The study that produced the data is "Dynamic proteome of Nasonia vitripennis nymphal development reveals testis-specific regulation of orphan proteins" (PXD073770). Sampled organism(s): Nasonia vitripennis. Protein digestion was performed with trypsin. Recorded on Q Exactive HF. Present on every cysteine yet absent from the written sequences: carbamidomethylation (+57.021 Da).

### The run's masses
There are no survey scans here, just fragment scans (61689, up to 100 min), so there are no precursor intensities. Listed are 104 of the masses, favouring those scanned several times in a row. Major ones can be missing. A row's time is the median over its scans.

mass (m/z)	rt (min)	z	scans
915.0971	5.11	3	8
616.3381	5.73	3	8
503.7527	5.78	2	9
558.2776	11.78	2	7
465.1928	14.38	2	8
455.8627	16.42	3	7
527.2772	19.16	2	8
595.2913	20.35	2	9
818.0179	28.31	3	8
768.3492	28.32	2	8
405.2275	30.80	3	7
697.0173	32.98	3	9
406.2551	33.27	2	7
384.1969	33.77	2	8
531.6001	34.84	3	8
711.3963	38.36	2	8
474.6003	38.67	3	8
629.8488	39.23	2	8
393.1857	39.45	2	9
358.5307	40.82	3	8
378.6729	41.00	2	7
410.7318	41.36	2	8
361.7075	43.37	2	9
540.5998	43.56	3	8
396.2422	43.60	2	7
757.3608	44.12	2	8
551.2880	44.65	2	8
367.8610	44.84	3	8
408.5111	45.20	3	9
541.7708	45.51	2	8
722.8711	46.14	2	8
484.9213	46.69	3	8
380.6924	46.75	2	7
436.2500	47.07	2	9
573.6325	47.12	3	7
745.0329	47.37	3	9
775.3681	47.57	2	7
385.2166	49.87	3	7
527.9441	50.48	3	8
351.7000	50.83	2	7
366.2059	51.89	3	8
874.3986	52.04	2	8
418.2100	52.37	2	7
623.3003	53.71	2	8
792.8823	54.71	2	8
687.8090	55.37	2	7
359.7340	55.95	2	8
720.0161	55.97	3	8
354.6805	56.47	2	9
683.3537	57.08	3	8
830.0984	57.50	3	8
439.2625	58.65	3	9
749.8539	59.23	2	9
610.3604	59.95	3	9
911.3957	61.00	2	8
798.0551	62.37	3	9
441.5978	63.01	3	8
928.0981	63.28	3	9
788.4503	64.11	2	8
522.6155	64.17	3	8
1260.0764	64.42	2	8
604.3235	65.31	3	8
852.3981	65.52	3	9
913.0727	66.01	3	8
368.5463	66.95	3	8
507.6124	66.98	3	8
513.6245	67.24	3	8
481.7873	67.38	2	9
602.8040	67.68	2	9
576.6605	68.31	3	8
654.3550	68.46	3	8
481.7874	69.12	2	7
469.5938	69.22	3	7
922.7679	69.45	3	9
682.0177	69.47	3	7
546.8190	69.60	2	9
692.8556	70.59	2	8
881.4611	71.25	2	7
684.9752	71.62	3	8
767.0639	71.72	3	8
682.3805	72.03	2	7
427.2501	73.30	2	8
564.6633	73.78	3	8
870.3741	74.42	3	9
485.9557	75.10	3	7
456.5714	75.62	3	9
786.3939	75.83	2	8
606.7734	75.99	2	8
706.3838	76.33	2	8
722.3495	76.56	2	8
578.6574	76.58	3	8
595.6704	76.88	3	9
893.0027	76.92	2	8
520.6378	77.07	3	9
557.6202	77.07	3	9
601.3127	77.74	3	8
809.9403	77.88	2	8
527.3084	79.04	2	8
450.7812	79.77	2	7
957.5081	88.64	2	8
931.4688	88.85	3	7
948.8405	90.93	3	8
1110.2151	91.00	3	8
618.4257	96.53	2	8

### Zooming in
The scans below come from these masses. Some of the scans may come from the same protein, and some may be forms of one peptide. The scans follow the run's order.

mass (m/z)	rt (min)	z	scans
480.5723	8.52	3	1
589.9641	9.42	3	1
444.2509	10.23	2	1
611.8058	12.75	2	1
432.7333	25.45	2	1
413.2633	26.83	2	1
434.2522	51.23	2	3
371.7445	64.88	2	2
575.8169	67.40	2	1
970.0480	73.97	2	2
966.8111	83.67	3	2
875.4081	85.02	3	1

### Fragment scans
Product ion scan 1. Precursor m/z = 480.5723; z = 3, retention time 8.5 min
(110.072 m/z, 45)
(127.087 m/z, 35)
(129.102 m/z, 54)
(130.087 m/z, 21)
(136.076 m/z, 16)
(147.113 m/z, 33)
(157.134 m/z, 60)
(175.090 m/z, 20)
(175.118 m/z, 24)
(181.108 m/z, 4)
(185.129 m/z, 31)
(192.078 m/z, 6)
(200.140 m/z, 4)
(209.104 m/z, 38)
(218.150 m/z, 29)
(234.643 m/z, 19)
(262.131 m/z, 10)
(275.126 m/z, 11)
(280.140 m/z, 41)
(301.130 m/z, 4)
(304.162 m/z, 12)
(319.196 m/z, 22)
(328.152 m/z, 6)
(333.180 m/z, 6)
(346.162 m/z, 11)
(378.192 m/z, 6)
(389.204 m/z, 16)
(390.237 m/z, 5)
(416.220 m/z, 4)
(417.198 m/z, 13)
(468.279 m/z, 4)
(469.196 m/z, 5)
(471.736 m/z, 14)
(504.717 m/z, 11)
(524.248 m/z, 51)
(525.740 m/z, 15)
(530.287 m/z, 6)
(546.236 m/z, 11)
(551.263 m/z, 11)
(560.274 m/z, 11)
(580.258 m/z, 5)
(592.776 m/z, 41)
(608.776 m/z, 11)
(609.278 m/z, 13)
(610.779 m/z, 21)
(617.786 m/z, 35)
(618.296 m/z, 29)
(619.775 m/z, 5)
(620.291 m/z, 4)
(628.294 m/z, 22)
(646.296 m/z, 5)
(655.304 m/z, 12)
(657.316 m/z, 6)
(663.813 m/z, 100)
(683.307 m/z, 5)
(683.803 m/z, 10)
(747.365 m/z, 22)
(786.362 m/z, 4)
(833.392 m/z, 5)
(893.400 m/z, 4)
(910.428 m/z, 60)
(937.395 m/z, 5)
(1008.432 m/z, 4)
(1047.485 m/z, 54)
Rank 1: IAAHHYENNATAK (prob. 99%)
Protein: glutathione transferase (100117248, A0A7M7H2A7)
Assigned peaks: y(1) (147.113), y(2) (218.150), y(3) (319.196), y(4) (390.237), y(7) (747.365), y(8) (910.428), y(9) (1047.485), y(9)^2 (524.248), y(10)^2 (592.776), y(11)^2 (628.294), y(12)^2 (663.813), b(2) (185.129), b(5) (530.287), b(9)^2 (525.740), y(1)-H2O (129.102), y(1)-NH3 (130.087), y(2)-H2O (200.140), y(8)-NH3 (893.400), y(11)-NH3^2 (619.775), y(12)-NH3^2 (655.304), a(2) (157.134), internal AH-CO (181.108), internal AH (209.104), internal HH (275.126), internal AAH (280.140), internal HY (301.130), internal AHH (346.162), internal AAHH (417.198), immonium H (110.072), immonium Y (136.076)

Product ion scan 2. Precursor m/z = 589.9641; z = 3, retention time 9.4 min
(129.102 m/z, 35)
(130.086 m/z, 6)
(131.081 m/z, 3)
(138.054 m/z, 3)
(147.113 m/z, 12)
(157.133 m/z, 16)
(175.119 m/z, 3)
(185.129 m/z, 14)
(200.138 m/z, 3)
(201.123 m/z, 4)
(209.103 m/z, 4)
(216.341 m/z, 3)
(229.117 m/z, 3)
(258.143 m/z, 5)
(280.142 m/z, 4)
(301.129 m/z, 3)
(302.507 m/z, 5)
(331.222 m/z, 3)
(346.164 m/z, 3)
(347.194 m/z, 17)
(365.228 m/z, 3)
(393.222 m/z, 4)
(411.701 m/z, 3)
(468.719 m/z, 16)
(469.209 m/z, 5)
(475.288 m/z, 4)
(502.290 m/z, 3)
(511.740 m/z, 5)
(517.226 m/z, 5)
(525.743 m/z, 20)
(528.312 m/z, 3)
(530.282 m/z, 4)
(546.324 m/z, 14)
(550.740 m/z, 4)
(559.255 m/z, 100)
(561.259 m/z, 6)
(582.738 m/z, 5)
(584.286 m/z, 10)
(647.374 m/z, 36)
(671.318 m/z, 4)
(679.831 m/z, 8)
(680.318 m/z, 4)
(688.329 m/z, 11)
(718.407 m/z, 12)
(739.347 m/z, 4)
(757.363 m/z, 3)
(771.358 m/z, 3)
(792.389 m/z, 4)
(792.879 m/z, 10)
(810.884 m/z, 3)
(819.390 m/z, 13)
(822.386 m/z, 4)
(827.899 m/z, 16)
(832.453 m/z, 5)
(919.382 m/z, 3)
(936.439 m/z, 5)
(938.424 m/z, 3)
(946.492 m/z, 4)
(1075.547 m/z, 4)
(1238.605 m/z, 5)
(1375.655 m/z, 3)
Compared with scan 1, the neutral mass is about 328.18 Da heavier. The peaks in common include that scan's b(2), b(5), b(9)^2 and y(1). Shifted by that mass: scan 1's y(2) to 546.324 (y(5) here), y(3) to 647.374 (y(6) here), y(4) to 718.407 (y(7) here), y(7) to 1075.547 (y(10) here), y(8) to 1238.605 (y(11) here).
Rank 1: IAAHHYENNATAKAEK (prob. 99%)
Protein: glutathione transferase (100117248, A0A7M7H2A7)
Assigned peaks: y(1) (147.113), y(3) (347.194), y(4) (475.288), y(5) (546.324), y(6) (647.374), y(7) (718.407), y(8) (832.453), y(9) (946.492), y(10) (1075.547), y(11) (1238.605), y(12) (1375.655), y(12)^2 (688.329), y(14)^2 (792.389), y(15)^2 (827.899), b(2) (185.129), b(4) (393.222), b(5) (530.282), b(7) (822.386), b(7)^2 (411.701), b(8) (936.439), b(8)^2 (468.719), b(9)^2 (525.743), b(10)^2 (561.259), y(1)-H2O (129.102), y(1)-NH3 (130.086), y(2)-H2O (258.143), y(5)-H2O (528.312), y(12)-NH3^2 (679.831), y(15)-NH3^2 (819.390), b(9)-NH3^2 (517.226), a(2) (157.133), a(4) (365.228), a(5) (502.290), precursor-NH3^3 (584.286), internal AK (200.138), internal AH (209.103), internal AAH (280.142), internal HY (301.129), internal AHH (346.164)

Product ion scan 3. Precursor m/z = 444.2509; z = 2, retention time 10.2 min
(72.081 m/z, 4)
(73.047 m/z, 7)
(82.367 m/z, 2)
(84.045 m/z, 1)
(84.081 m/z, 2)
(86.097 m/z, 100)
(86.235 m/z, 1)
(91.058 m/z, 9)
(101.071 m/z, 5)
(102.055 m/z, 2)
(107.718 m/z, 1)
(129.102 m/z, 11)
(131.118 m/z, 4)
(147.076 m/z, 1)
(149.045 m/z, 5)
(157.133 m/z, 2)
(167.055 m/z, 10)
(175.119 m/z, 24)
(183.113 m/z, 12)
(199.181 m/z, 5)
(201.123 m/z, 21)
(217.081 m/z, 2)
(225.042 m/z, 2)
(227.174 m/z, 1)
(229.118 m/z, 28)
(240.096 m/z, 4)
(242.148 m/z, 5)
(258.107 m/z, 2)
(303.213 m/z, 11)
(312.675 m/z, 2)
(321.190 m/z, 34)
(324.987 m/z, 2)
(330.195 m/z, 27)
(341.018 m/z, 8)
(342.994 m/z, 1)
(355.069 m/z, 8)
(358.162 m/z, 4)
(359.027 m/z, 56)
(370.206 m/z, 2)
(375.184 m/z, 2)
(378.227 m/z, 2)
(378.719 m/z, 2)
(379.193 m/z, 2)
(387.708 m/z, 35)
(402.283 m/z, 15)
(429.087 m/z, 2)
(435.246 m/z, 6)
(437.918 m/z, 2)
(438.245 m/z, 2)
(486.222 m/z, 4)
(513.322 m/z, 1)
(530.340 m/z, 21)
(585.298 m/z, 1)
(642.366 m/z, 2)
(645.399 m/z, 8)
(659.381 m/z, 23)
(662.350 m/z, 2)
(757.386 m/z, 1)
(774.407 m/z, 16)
Rank 1: LDEQVKR (prob. 99%)
Protein: glutathione transferase (100117248, A0A7M7H2A7)
Assigned peaks: y(1) (175.119), y(2) (303.213), y(3) (402.283), y(4) (530.340), y(5) (659.381), y(5)^2 (330.195), y(6) (774.407), y(6)^2 (387.708), b(2) (229.118), b(3) (358.162), b(4) (486.222), y(4)-NH3 (513.322), y(5)-NH3 (642.366), y(5)-H2O^2 (321.190), y(6)-NH3 (757.386), y(6)-NH3^2 (379.193), a(2) (201.123), precursor-H2O^2 (435.246), internal EQ-H2O (240.096), internal EQ (258.107), immonium V (72.081), immonium E-H2O (84.045), immonium K-NH3 (84.081), immonium L/I (86.097), immonium Q (101.071), immonium E (102.055)

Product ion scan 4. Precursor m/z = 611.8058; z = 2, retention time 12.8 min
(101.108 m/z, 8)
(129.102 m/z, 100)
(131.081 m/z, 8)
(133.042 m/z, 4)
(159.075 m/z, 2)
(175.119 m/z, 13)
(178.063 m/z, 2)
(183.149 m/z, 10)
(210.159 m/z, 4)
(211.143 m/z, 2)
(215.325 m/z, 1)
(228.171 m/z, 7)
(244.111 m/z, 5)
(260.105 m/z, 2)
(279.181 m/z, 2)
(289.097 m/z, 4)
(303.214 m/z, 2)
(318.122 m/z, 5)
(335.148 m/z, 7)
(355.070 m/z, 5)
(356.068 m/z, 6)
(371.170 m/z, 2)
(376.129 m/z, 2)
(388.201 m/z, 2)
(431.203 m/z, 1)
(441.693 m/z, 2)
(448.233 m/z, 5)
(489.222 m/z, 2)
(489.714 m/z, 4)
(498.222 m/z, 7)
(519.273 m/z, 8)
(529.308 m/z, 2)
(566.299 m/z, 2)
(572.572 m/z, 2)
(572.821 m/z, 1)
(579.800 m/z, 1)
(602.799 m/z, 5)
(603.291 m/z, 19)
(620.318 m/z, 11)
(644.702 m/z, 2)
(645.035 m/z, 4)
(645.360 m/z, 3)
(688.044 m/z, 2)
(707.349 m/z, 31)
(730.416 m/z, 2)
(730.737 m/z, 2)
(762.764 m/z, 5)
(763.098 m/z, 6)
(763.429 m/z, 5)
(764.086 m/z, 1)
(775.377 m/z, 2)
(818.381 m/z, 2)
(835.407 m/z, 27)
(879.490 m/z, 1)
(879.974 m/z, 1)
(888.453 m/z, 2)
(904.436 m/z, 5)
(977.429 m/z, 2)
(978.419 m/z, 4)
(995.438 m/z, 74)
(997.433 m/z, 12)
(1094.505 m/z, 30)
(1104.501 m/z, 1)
Rank 1: KVCQSTAICR (prob. 99%)
Protein: glutathione transferase (100117248, A0A7M7H2A7)
Assigned peaks: y(1) (175.119), y(2) (335.148), y(3) (448.233), y(4) (519.273), y(5) (620.318), y(6) (707.349), y(7) (835.407), y(8) (995.438), y(8)^2 (498.222), y(9) (1094.505), b(2) (228.171), b(3) (388.201), b(5) (603.291), b(7) (775.377), b(8) (888.453), y(2)-NH3 (318.122), y(3)-NH3 (431.203), y(7)-NH3 (818.381), y(8)-H2O (977.429), y(8)-NH3 (978.419), y(8)-H2O^2 (489.222), y(8)-NH3^2 (489.714), b(2)-H2O (210.159), b(2)-NH3 (211.143), b(3)-NH3 (371.170), a(1) (101.108), precursor-H2O^2 (602.799), internal VC (260.105), internal CQ (289.097), internal CQS (376.129), immonium C(cam) (133.042)

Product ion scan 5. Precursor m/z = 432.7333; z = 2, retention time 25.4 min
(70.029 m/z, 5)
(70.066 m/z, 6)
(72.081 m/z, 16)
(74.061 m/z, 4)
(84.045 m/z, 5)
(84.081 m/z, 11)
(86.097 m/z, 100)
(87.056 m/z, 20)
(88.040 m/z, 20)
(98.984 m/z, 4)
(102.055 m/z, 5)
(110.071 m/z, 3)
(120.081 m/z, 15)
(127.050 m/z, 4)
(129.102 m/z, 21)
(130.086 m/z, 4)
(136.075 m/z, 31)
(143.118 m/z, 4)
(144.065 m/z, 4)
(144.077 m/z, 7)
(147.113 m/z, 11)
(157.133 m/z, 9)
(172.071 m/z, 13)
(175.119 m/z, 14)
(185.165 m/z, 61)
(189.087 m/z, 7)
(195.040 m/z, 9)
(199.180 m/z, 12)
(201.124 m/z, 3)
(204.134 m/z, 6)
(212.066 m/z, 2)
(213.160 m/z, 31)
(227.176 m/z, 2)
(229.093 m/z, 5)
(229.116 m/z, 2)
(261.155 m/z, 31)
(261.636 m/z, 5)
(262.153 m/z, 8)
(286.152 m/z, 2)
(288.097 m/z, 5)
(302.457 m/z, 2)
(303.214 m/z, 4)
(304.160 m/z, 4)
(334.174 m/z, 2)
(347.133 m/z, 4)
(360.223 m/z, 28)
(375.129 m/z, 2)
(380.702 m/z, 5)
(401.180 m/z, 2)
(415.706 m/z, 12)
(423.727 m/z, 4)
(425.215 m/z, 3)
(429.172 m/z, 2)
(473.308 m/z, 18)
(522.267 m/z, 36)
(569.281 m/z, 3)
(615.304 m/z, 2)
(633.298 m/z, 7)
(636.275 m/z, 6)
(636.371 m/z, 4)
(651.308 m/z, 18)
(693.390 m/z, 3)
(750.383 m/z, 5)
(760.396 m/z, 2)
Rank 1: NGGYLVGGK (prob. 99%)
Protein: glutathione transferase (100117248, A0A7M7H2A7)
Assigned peaks: y(1) (147.113), y(2) (204.134), y(3) (261.155), y(4) (360.223), y(5) (473.308), y(6) (636.371), y(7) (693.390), b(2) (172.071), b(3) (229.093), y(1)-H2O (129.102), y(1)-NH3 (130.086), b(3)-NH3 (212.066), b(4)-NH3 (375.129), a(1) (87.056), a(2) (144.077), precursor-H2O^2 (423.727), internal LV-CO (185.165), internal LV (213.160), internal GYL (334.174), immonium V (72.081), immonium K-NH3 (84.081), immonium L/I (86.097), immonium Y (136.075)

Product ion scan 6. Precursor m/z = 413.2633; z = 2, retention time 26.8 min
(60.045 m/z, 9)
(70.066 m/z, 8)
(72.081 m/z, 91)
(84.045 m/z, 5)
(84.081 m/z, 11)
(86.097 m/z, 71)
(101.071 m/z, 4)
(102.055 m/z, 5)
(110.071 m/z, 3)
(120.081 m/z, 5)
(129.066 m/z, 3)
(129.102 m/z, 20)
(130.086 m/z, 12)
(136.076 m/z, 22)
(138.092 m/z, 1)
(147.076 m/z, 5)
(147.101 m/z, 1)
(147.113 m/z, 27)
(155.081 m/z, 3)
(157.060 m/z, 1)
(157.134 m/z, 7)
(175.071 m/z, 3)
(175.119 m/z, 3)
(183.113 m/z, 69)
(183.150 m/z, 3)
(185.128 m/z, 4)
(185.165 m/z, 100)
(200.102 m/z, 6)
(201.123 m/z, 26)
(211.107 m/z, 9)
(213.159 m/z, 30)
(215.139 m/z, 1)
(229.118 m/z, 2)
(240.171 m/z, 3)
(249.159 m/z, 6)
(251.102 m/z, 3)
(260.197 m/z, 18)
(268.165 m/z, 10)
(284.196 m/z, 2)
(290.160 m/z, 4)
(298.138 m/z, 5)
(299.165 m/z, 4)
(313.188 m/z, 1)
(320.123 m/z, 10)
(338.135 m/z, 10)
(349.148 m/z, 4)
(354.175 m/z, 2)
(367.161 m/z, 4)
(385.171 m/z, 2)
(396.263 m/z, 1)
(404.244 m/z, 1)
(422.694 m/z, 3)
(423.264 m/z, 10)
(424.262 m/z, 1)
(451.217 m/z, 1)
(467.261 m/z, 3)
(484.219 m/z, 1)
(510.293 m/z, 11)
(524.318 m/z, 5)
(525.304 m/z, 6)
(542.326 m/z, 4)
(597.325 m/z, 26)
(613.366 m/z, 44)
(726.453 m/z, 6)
Rank 1: VLAQPGIK (prob. 99%)
Protein: glutathione transferase (100117248, A0A7M7H2A7)
Assigned peaks: y(1) (147.113), y(2) (260.197), y(5) (542.326), y(6) (613.366), y(7) (726.453), b(2) (213.159), b(3) (284.196), y(1)-H2O (129.102), y(1)-NH3 (130.086), y(4)-H2O (396.263), y(5)-NH3 (525.304), a(2) (185.165), internal PG (155.081), internal LA-CO (157.134), internal LA (185.128), internal AQ (200.102), internal PGI (268.165), internal LAQ (313.188), internal AQPG (354.175), immonium P (70.066), immonium V (72.081), immonium Q-NH3 (84.045), immonium K-NH3 (84.081), immonium L/I (86.097), immonium Q (101.071)

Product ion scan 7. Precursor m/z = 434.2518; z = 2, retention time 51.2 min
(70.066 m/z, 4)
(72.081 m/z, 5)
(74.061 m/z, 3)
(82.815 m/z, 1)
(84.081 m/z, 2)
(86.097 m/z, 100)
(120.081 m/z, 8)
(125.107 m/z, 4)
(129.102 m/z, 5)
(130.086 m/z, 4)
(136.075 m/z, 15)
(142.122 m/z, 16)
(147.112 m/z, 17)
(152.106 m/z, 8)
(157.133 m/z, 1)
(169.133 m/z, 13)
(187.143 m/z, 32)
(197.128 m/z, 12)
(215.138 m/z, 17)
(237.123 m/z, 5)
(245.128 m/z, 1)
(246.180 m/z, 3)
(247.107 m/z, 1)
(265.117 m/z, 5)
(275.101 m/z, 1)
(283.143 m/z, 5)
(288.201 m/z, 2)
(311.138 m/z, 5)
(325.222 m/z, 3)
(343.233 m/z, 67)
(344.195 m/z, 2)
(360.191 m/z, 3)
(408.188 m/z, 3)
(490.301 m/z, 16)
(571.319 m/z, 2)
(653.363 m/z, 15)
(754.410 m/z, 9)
Rank 1: LTYFPVK (prob. 99%)
Protein: glutathione transferase (100117248, A0A7M7H2A7)
Assigned peaks: y(1) (147.112), y(2) (246.180), y(3) (343.233), y(4) (490.301), y(5) (653.363), y(6) (754.410), b(2) (215.138), y(1)-H2O (129.102), y(1)-NH3 (130.086), y(3)-H2O (325.222), b(2)-H2O (197.128), b(3)-H2O (360.191), a(2) (187.143), internal TY-CO (237.123), internal FP (245.128), internal TY-H2O (247.107), internal TY (265.117), internal YF-CO (283.143), internal YF (311.138), internal FPV (344.195), internal YFP (408.188), immonium P (70.066), immonium V (72.081), immonium T (74.061), immonium K-NH3 (84.081), immonium L/I (86.097), immonium F (120.081), immonium Y (136.075)

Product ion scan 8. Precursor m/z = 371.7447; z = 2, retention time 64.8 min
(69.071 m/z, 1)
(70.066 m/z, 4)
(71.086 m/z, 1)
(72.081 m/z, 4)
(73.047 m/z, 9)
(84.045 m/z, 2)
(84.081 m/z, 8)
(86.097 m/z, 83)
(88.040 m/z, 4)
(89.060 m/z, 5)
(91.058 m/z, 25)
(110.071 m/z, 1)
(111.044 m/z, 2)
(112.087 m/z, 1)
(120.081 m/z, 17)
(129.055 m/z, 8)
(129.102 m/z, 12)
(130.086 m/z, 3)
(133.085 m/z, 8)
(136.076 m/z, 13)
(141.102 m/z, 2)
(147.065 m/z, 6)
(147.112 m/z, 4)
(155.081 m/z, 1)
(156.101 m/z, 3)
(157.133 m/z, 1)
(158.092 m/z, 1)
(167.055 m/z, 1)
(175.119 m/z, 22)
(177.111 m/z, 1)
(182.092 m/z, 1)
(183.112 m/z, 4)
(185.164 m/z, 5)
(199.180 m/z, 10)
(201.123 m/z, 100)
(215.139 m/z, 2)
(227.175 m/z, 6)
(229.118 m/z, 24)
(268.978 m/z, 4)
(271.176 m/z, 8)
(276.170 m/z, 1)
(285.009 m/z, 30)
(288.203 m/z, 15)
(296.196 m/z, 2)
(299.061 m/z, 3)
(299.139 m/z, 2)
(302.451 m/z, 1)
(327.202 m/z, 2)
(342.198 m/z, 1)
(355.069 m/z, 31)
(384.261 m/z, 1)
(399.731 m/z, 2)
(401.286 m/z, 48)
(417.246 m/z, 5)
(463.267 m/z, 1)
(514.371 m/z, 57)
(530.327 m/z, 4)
Rank 1: none found

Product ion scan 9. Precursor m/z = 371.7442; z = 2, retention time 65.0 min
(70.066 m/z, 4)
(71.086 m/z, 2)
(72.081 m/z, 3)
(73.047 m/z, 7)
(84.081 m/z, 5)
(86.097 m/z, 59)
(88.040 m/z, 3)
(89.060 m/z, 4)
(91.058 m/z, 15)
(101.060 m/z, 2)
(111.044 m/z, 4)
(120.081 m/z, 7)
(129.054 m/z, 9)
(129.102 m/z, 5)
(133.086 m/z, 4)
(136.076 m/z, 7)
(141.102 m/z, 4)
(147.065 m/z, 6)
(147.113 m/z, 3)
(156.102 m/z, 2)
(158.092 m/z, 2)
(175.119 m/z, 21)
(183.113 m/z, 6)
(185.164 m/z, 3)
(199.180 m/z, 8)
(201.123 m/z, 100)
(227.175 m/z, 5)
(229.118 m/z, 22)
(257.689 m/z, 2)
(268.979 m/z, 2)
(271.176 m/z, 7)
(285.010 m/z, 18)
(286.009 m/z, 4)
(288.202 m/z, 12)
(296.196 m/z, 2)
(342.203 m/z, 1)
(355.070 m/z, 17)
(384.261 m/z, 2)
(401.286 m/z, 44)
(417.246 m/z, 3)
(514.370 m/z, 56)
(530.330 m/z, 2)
Rank 1: unidentified

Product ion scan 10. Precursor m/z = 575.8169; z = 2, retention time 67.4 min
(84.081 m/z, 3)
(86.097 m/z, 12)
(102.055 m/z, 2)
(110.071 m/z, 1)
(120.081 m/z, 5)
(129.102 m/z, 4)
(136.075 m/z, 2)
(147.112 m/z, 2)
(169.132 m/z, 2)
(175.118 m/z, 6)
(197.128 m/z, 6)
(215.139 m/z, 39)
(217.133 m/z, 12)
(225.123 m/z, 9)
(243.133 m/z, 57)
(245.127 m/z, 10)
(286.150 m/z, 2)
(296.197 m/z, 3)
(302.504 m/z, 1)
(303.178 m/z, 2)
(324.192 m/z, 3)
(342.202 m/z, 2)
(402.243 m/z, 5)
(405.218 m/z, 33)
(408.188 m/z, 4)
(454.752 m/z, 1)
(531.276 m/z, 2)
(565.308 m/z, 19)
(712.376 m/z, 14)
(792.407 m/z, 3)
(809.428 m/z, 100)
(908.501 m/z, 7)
Rank 1: ELVPFYVQR (prob. 99%)
Protein: glutathione transferase (100117248, A0A7M7H2A7)
Assigned peaks: y(1) (175.118), y(2) (303.178), y(3) (402.243), y(4) (565.308), y(5) (712.376), y(6) (809.428), y(6)^2 (405.218), y(7) (908.501), y(7)^2 (454.752), b(2) (243.133), b(3) (342.202), y(2)-NH3 (286.150), y(6)-NH3 (792.407), b(2)-H2O (225.123), b(3)-H2O (324.192), a(1) (102.055), a(2) (215.139), internal VP-CO (169.132), internal VP (197.128), internal PF-CO (217.133), internal PF (245.127), internal PFY (408.188), immonium L/I (86.097), immonium F (120.081), immonium Y (136.075)

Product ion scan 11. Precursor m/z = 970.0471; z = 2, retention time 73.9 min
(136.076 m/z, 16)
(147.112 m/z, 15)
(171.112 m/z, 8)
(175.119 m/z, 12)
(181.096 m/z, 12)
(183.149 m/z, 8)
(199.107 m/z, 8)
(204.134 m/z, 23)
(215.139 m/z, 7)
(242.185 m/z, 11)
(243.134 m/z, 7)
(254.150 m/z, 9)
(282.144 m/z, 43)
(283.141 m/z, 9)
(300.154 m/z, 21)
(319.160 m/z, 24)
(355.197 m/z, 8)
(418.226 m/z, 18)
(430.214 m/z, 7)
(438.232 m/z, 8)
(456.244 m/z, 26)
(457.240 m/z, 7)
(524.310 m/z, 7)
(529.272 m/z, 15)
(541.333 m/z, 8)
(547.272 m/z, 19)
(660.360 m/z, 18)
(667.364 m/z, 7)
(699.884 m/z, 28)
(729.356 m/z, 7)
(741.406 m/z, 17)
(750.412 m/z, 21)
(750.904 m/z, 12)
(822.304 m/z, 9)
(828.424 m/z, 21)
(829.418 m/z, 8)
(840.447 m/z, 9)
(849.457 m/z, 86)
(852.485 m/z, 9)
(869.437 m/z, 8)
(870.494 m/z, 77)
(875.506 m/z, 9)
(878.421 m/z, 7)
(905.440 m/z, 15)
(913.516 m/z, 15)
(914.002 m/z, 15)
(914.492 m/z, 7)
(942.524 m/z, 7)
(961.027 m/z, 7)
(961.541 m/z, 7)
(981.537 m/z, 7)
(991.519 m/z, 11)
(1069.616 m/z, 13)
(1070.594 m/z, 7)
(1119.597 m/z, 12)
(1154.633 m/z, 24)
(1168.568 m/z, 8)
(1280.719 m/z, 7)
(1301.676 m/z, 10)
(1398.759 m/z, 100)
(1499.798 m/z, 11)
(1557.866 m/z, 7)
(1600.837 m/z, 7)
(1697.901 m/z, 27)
Rank 1: IKPTTPFGQVPILEVDGK (prob. 99%)
Protein: glutathione transferase (100117248, A0A7M7H2A7)
Assigned peaks: y(1) (147.112), y(2) (204.134), y(3) (319.160), y(4) (418.226), y(5) (547.272), y(6) (660.360), y(8) (870.494), y(11) (1154.633), y(13) (1398.759), y(13)^2 (699.884), y(14) (1499.798), y(14)^2 (750.412), y(15) (1600.837), y(16) (1697.901), y(16)^2 (849.457), y(17)^2 (913.516), b(2) (242.185), b(5) (541.333), b(10) (1069.616), y(5)-H2O (529.272), y(8)-H2O (852.485), y(14)-H2O^2 (741.406), y(16)-H2O^2 (840.447), b(5)-NH3 (524.310), precursor-H2O^2 (961.027), precursor-NH3^2 (961.541), internal PT-CO (171.112), internal PT-H2O (181.096), internal PT (199.107), internal LE-CO (215.139), internal LE (243.134), internal PTT-H2O (282.144), internal PTT (300.154), internal PILEVD (667.364)

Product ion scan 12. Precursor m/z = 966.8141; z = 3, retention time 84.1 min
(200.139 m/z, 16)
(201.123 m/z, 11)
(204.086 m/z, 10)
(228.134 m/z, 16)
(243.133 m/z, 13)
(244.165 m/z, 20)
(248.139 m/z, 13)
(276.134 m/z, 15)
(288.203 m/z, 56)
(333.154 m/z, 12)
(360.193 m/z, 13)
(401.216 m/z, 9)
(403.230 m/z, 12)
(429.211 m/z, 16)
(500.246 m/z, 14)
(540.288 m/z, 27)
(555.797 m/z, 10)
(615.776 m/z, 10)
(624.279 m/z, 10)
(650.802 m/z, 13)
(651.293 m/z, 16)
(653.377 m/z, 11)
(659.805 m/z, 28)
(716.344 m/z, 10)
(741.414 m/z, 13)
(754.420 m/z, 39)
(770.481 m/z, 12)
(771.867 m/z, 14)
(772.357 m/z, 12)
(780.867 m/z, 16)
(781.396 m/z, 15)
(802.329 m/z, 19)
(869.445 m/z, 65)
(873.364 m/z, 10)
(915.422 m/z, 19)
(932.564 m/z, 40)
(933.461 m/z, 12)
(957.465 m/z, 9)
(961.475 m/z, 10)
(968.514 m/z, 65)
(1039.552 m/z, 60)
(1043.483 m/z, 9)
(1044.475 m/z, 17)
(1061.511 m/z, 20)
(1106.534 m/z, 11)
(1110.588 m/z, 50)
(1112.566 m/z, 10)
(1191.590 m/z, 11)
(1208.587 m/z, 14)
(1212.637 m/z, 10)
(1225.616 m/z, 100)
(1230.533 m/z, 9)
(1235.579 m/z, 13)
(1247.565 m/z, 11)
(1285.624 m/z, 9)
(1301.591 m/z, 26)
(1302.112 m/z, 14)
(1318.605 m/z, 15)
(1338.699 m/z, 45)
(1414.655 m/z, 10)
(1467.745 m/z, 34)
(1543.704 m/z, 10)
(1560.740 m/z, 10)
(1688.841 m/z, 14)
Rank 1: QFGLAGKDDWEALEIDAAVDTIHDLR (prob. 99%)
Protein: glutathione transferase (100117248, A0A7M7H2A7)
Assigned peaks: y(2) (288.203), y(3) (403.230), y(4) (540.288), y(5) (653.377), y(6) (754.420), y(7) (869.445), y(8) (968.514), y(9) (1039.552), y(10) (1110.588), y(10)^2 (555.797), y(11) (1225.616), y(12) (1338.699), y(13) (1467.745), y(21)^2 (1191.590), b(2) (276.134), b(3) (333.154), b(11) (1247.565), b(12) (1318.605), b(12)^2 (659.805), b(13)^2 (716.344), b(14) (1560.740), b(14)^2 (780.867), y(11)-NH3 (1208.587), b(4)-NH3 (429.211), b(5)-NH3 (500.246), b(9)-NH3 (915.422), b(11)-NH3 (1230.533), b(11)-NH3^2 (615.776), b(12)-NH3 (1301.591), b(12)-H2O^2 (650.802), b(12)-NH3^2 (651.293), b(13)-NH3 (1414.655), b(14)-NH3 (1543.704), b(14)-H2O^2 (771.867), b(14)-NH3^2 (772.357), a(2) (248.139), internal LE (243.133)

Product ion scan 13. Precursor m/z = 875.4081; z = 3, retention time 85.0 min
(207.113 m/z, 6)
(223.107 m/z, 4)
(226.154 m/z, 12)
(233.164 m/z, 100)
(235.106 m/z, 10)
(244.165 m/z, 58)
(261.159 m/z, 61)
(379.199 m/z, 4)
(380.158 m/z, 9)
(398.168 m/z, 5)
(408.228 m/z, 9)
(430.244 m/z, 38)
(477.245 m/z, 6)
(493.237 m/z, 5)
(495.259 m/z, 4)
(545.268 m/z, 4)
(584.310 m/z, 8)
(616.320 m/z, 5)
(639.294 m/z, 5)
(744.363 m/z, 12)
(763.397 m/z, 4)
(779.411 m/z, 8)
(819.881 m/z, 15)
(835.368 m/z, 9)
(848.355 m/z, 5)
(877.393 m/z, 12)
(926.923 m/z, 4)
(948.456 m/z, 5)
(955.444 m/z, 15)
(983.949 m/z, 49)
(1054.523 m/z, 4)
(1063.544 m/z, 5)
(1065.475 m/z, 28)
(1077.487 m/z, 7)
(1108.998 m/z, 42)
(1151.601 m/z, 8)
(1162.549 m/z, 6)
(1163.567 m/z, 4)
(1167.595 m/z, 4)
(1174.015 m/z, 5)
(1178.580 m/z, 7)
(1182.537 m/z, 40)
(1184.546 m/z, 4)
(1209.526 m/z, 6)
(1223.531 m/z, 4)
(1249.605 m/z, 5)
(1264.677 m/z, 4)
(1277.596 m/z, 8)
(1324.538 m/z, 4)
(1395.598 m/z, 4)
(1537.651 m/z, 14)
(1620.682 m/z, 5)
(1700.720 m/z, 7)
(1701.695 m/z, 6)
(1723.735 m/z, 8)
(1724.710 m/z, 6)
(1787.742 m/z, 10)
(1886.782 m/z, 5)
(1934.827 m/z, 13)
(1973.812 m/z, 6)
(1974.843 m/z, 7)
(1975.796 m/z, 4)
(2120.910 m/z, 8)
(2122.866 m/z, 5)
Rank 1: FLFSYGGVDFVDDRFDQADWPK (prob. 99%)
Protein: glutathione transferase (100117248, A0A7M7H2A7)
Assigned peaks: y(2) (244.165), y(3) (430.244), y(4) (545.268), y(5) (616.320), y(6) (744.363), y(9) (1162.549), y(10) (1277.596), y(10)^2 (639.294), y(13)^2 (819.881), y(14)^2 (877.393), y(15)^2 (926.923), y(16)^2 (955.444), y(17)^2 (983.949), y(18)^2 (1065.475), y(19)^2 (1108.998), y(20)^2 (1182.537), b(2) (261.159), b(3) (408.228), b(4) (495.259), y(2)-H2O (226.154), y(3)-NH3^2 (207.113), y(20)-NH3^2 (1174.015), b(4)-H2O (477.245), a(2) (233.164), internal FS (235.106), internal FSY-H2O (380.158), internal FSY (398.168)

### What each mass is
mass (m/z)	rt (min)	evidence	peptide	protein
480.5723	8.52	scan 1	IAAHHYENNATAK	glutathione transferase (A0A7M7H2A7)
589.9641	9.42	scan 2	IAAHHYENNATAKAEK	glutathione transferase (A0A7M7H2A7)
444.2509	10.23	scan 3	LDEQVKR	glutathione transferase (A0A7M7H2A7)
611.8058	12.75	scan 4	KVCQSTAICR	glutathione transferase (A0A7M7H2A7)
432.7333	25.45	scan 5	NGGYLVGGK	glutathione transferase (A0A7M7H2A7)
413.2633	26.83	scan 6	VLAQPGIK	glutathione transferase (A0A7M7H2A7)
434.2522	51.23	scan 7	LTYFPVK	glutathione transferase (A0A7M7H2A7)
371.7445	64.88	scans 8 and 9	unlabelled	-
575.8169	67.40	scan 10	ELVPFYVQR	glutathione transferase (A0A7M7H2A7)
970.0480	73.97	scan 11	IKPTTPFGQVPILEVDGK	glutathione transferase (A0A7M7H2A7)
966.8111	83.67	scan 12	QFGLAGKDDWEALEIDAAVDTIHDLR	glutathione transferase (A0A7M7H2A7)
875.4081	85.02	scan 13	FLFSYGGVDFVDDRFDQADWPK	glutathione transferase (A0A7M7H2A7)

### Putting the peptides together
- Scans 1, 2, 3, 4, 5, 6, 7, 10, 11, 12 and 13: 11 peptides of glutathione transferase (100117248, A0A7M7H2A7). These scans cover residues 6-12, 20-69, 74-99, 102-117, 123-147 and 184-191 of its 202 residues.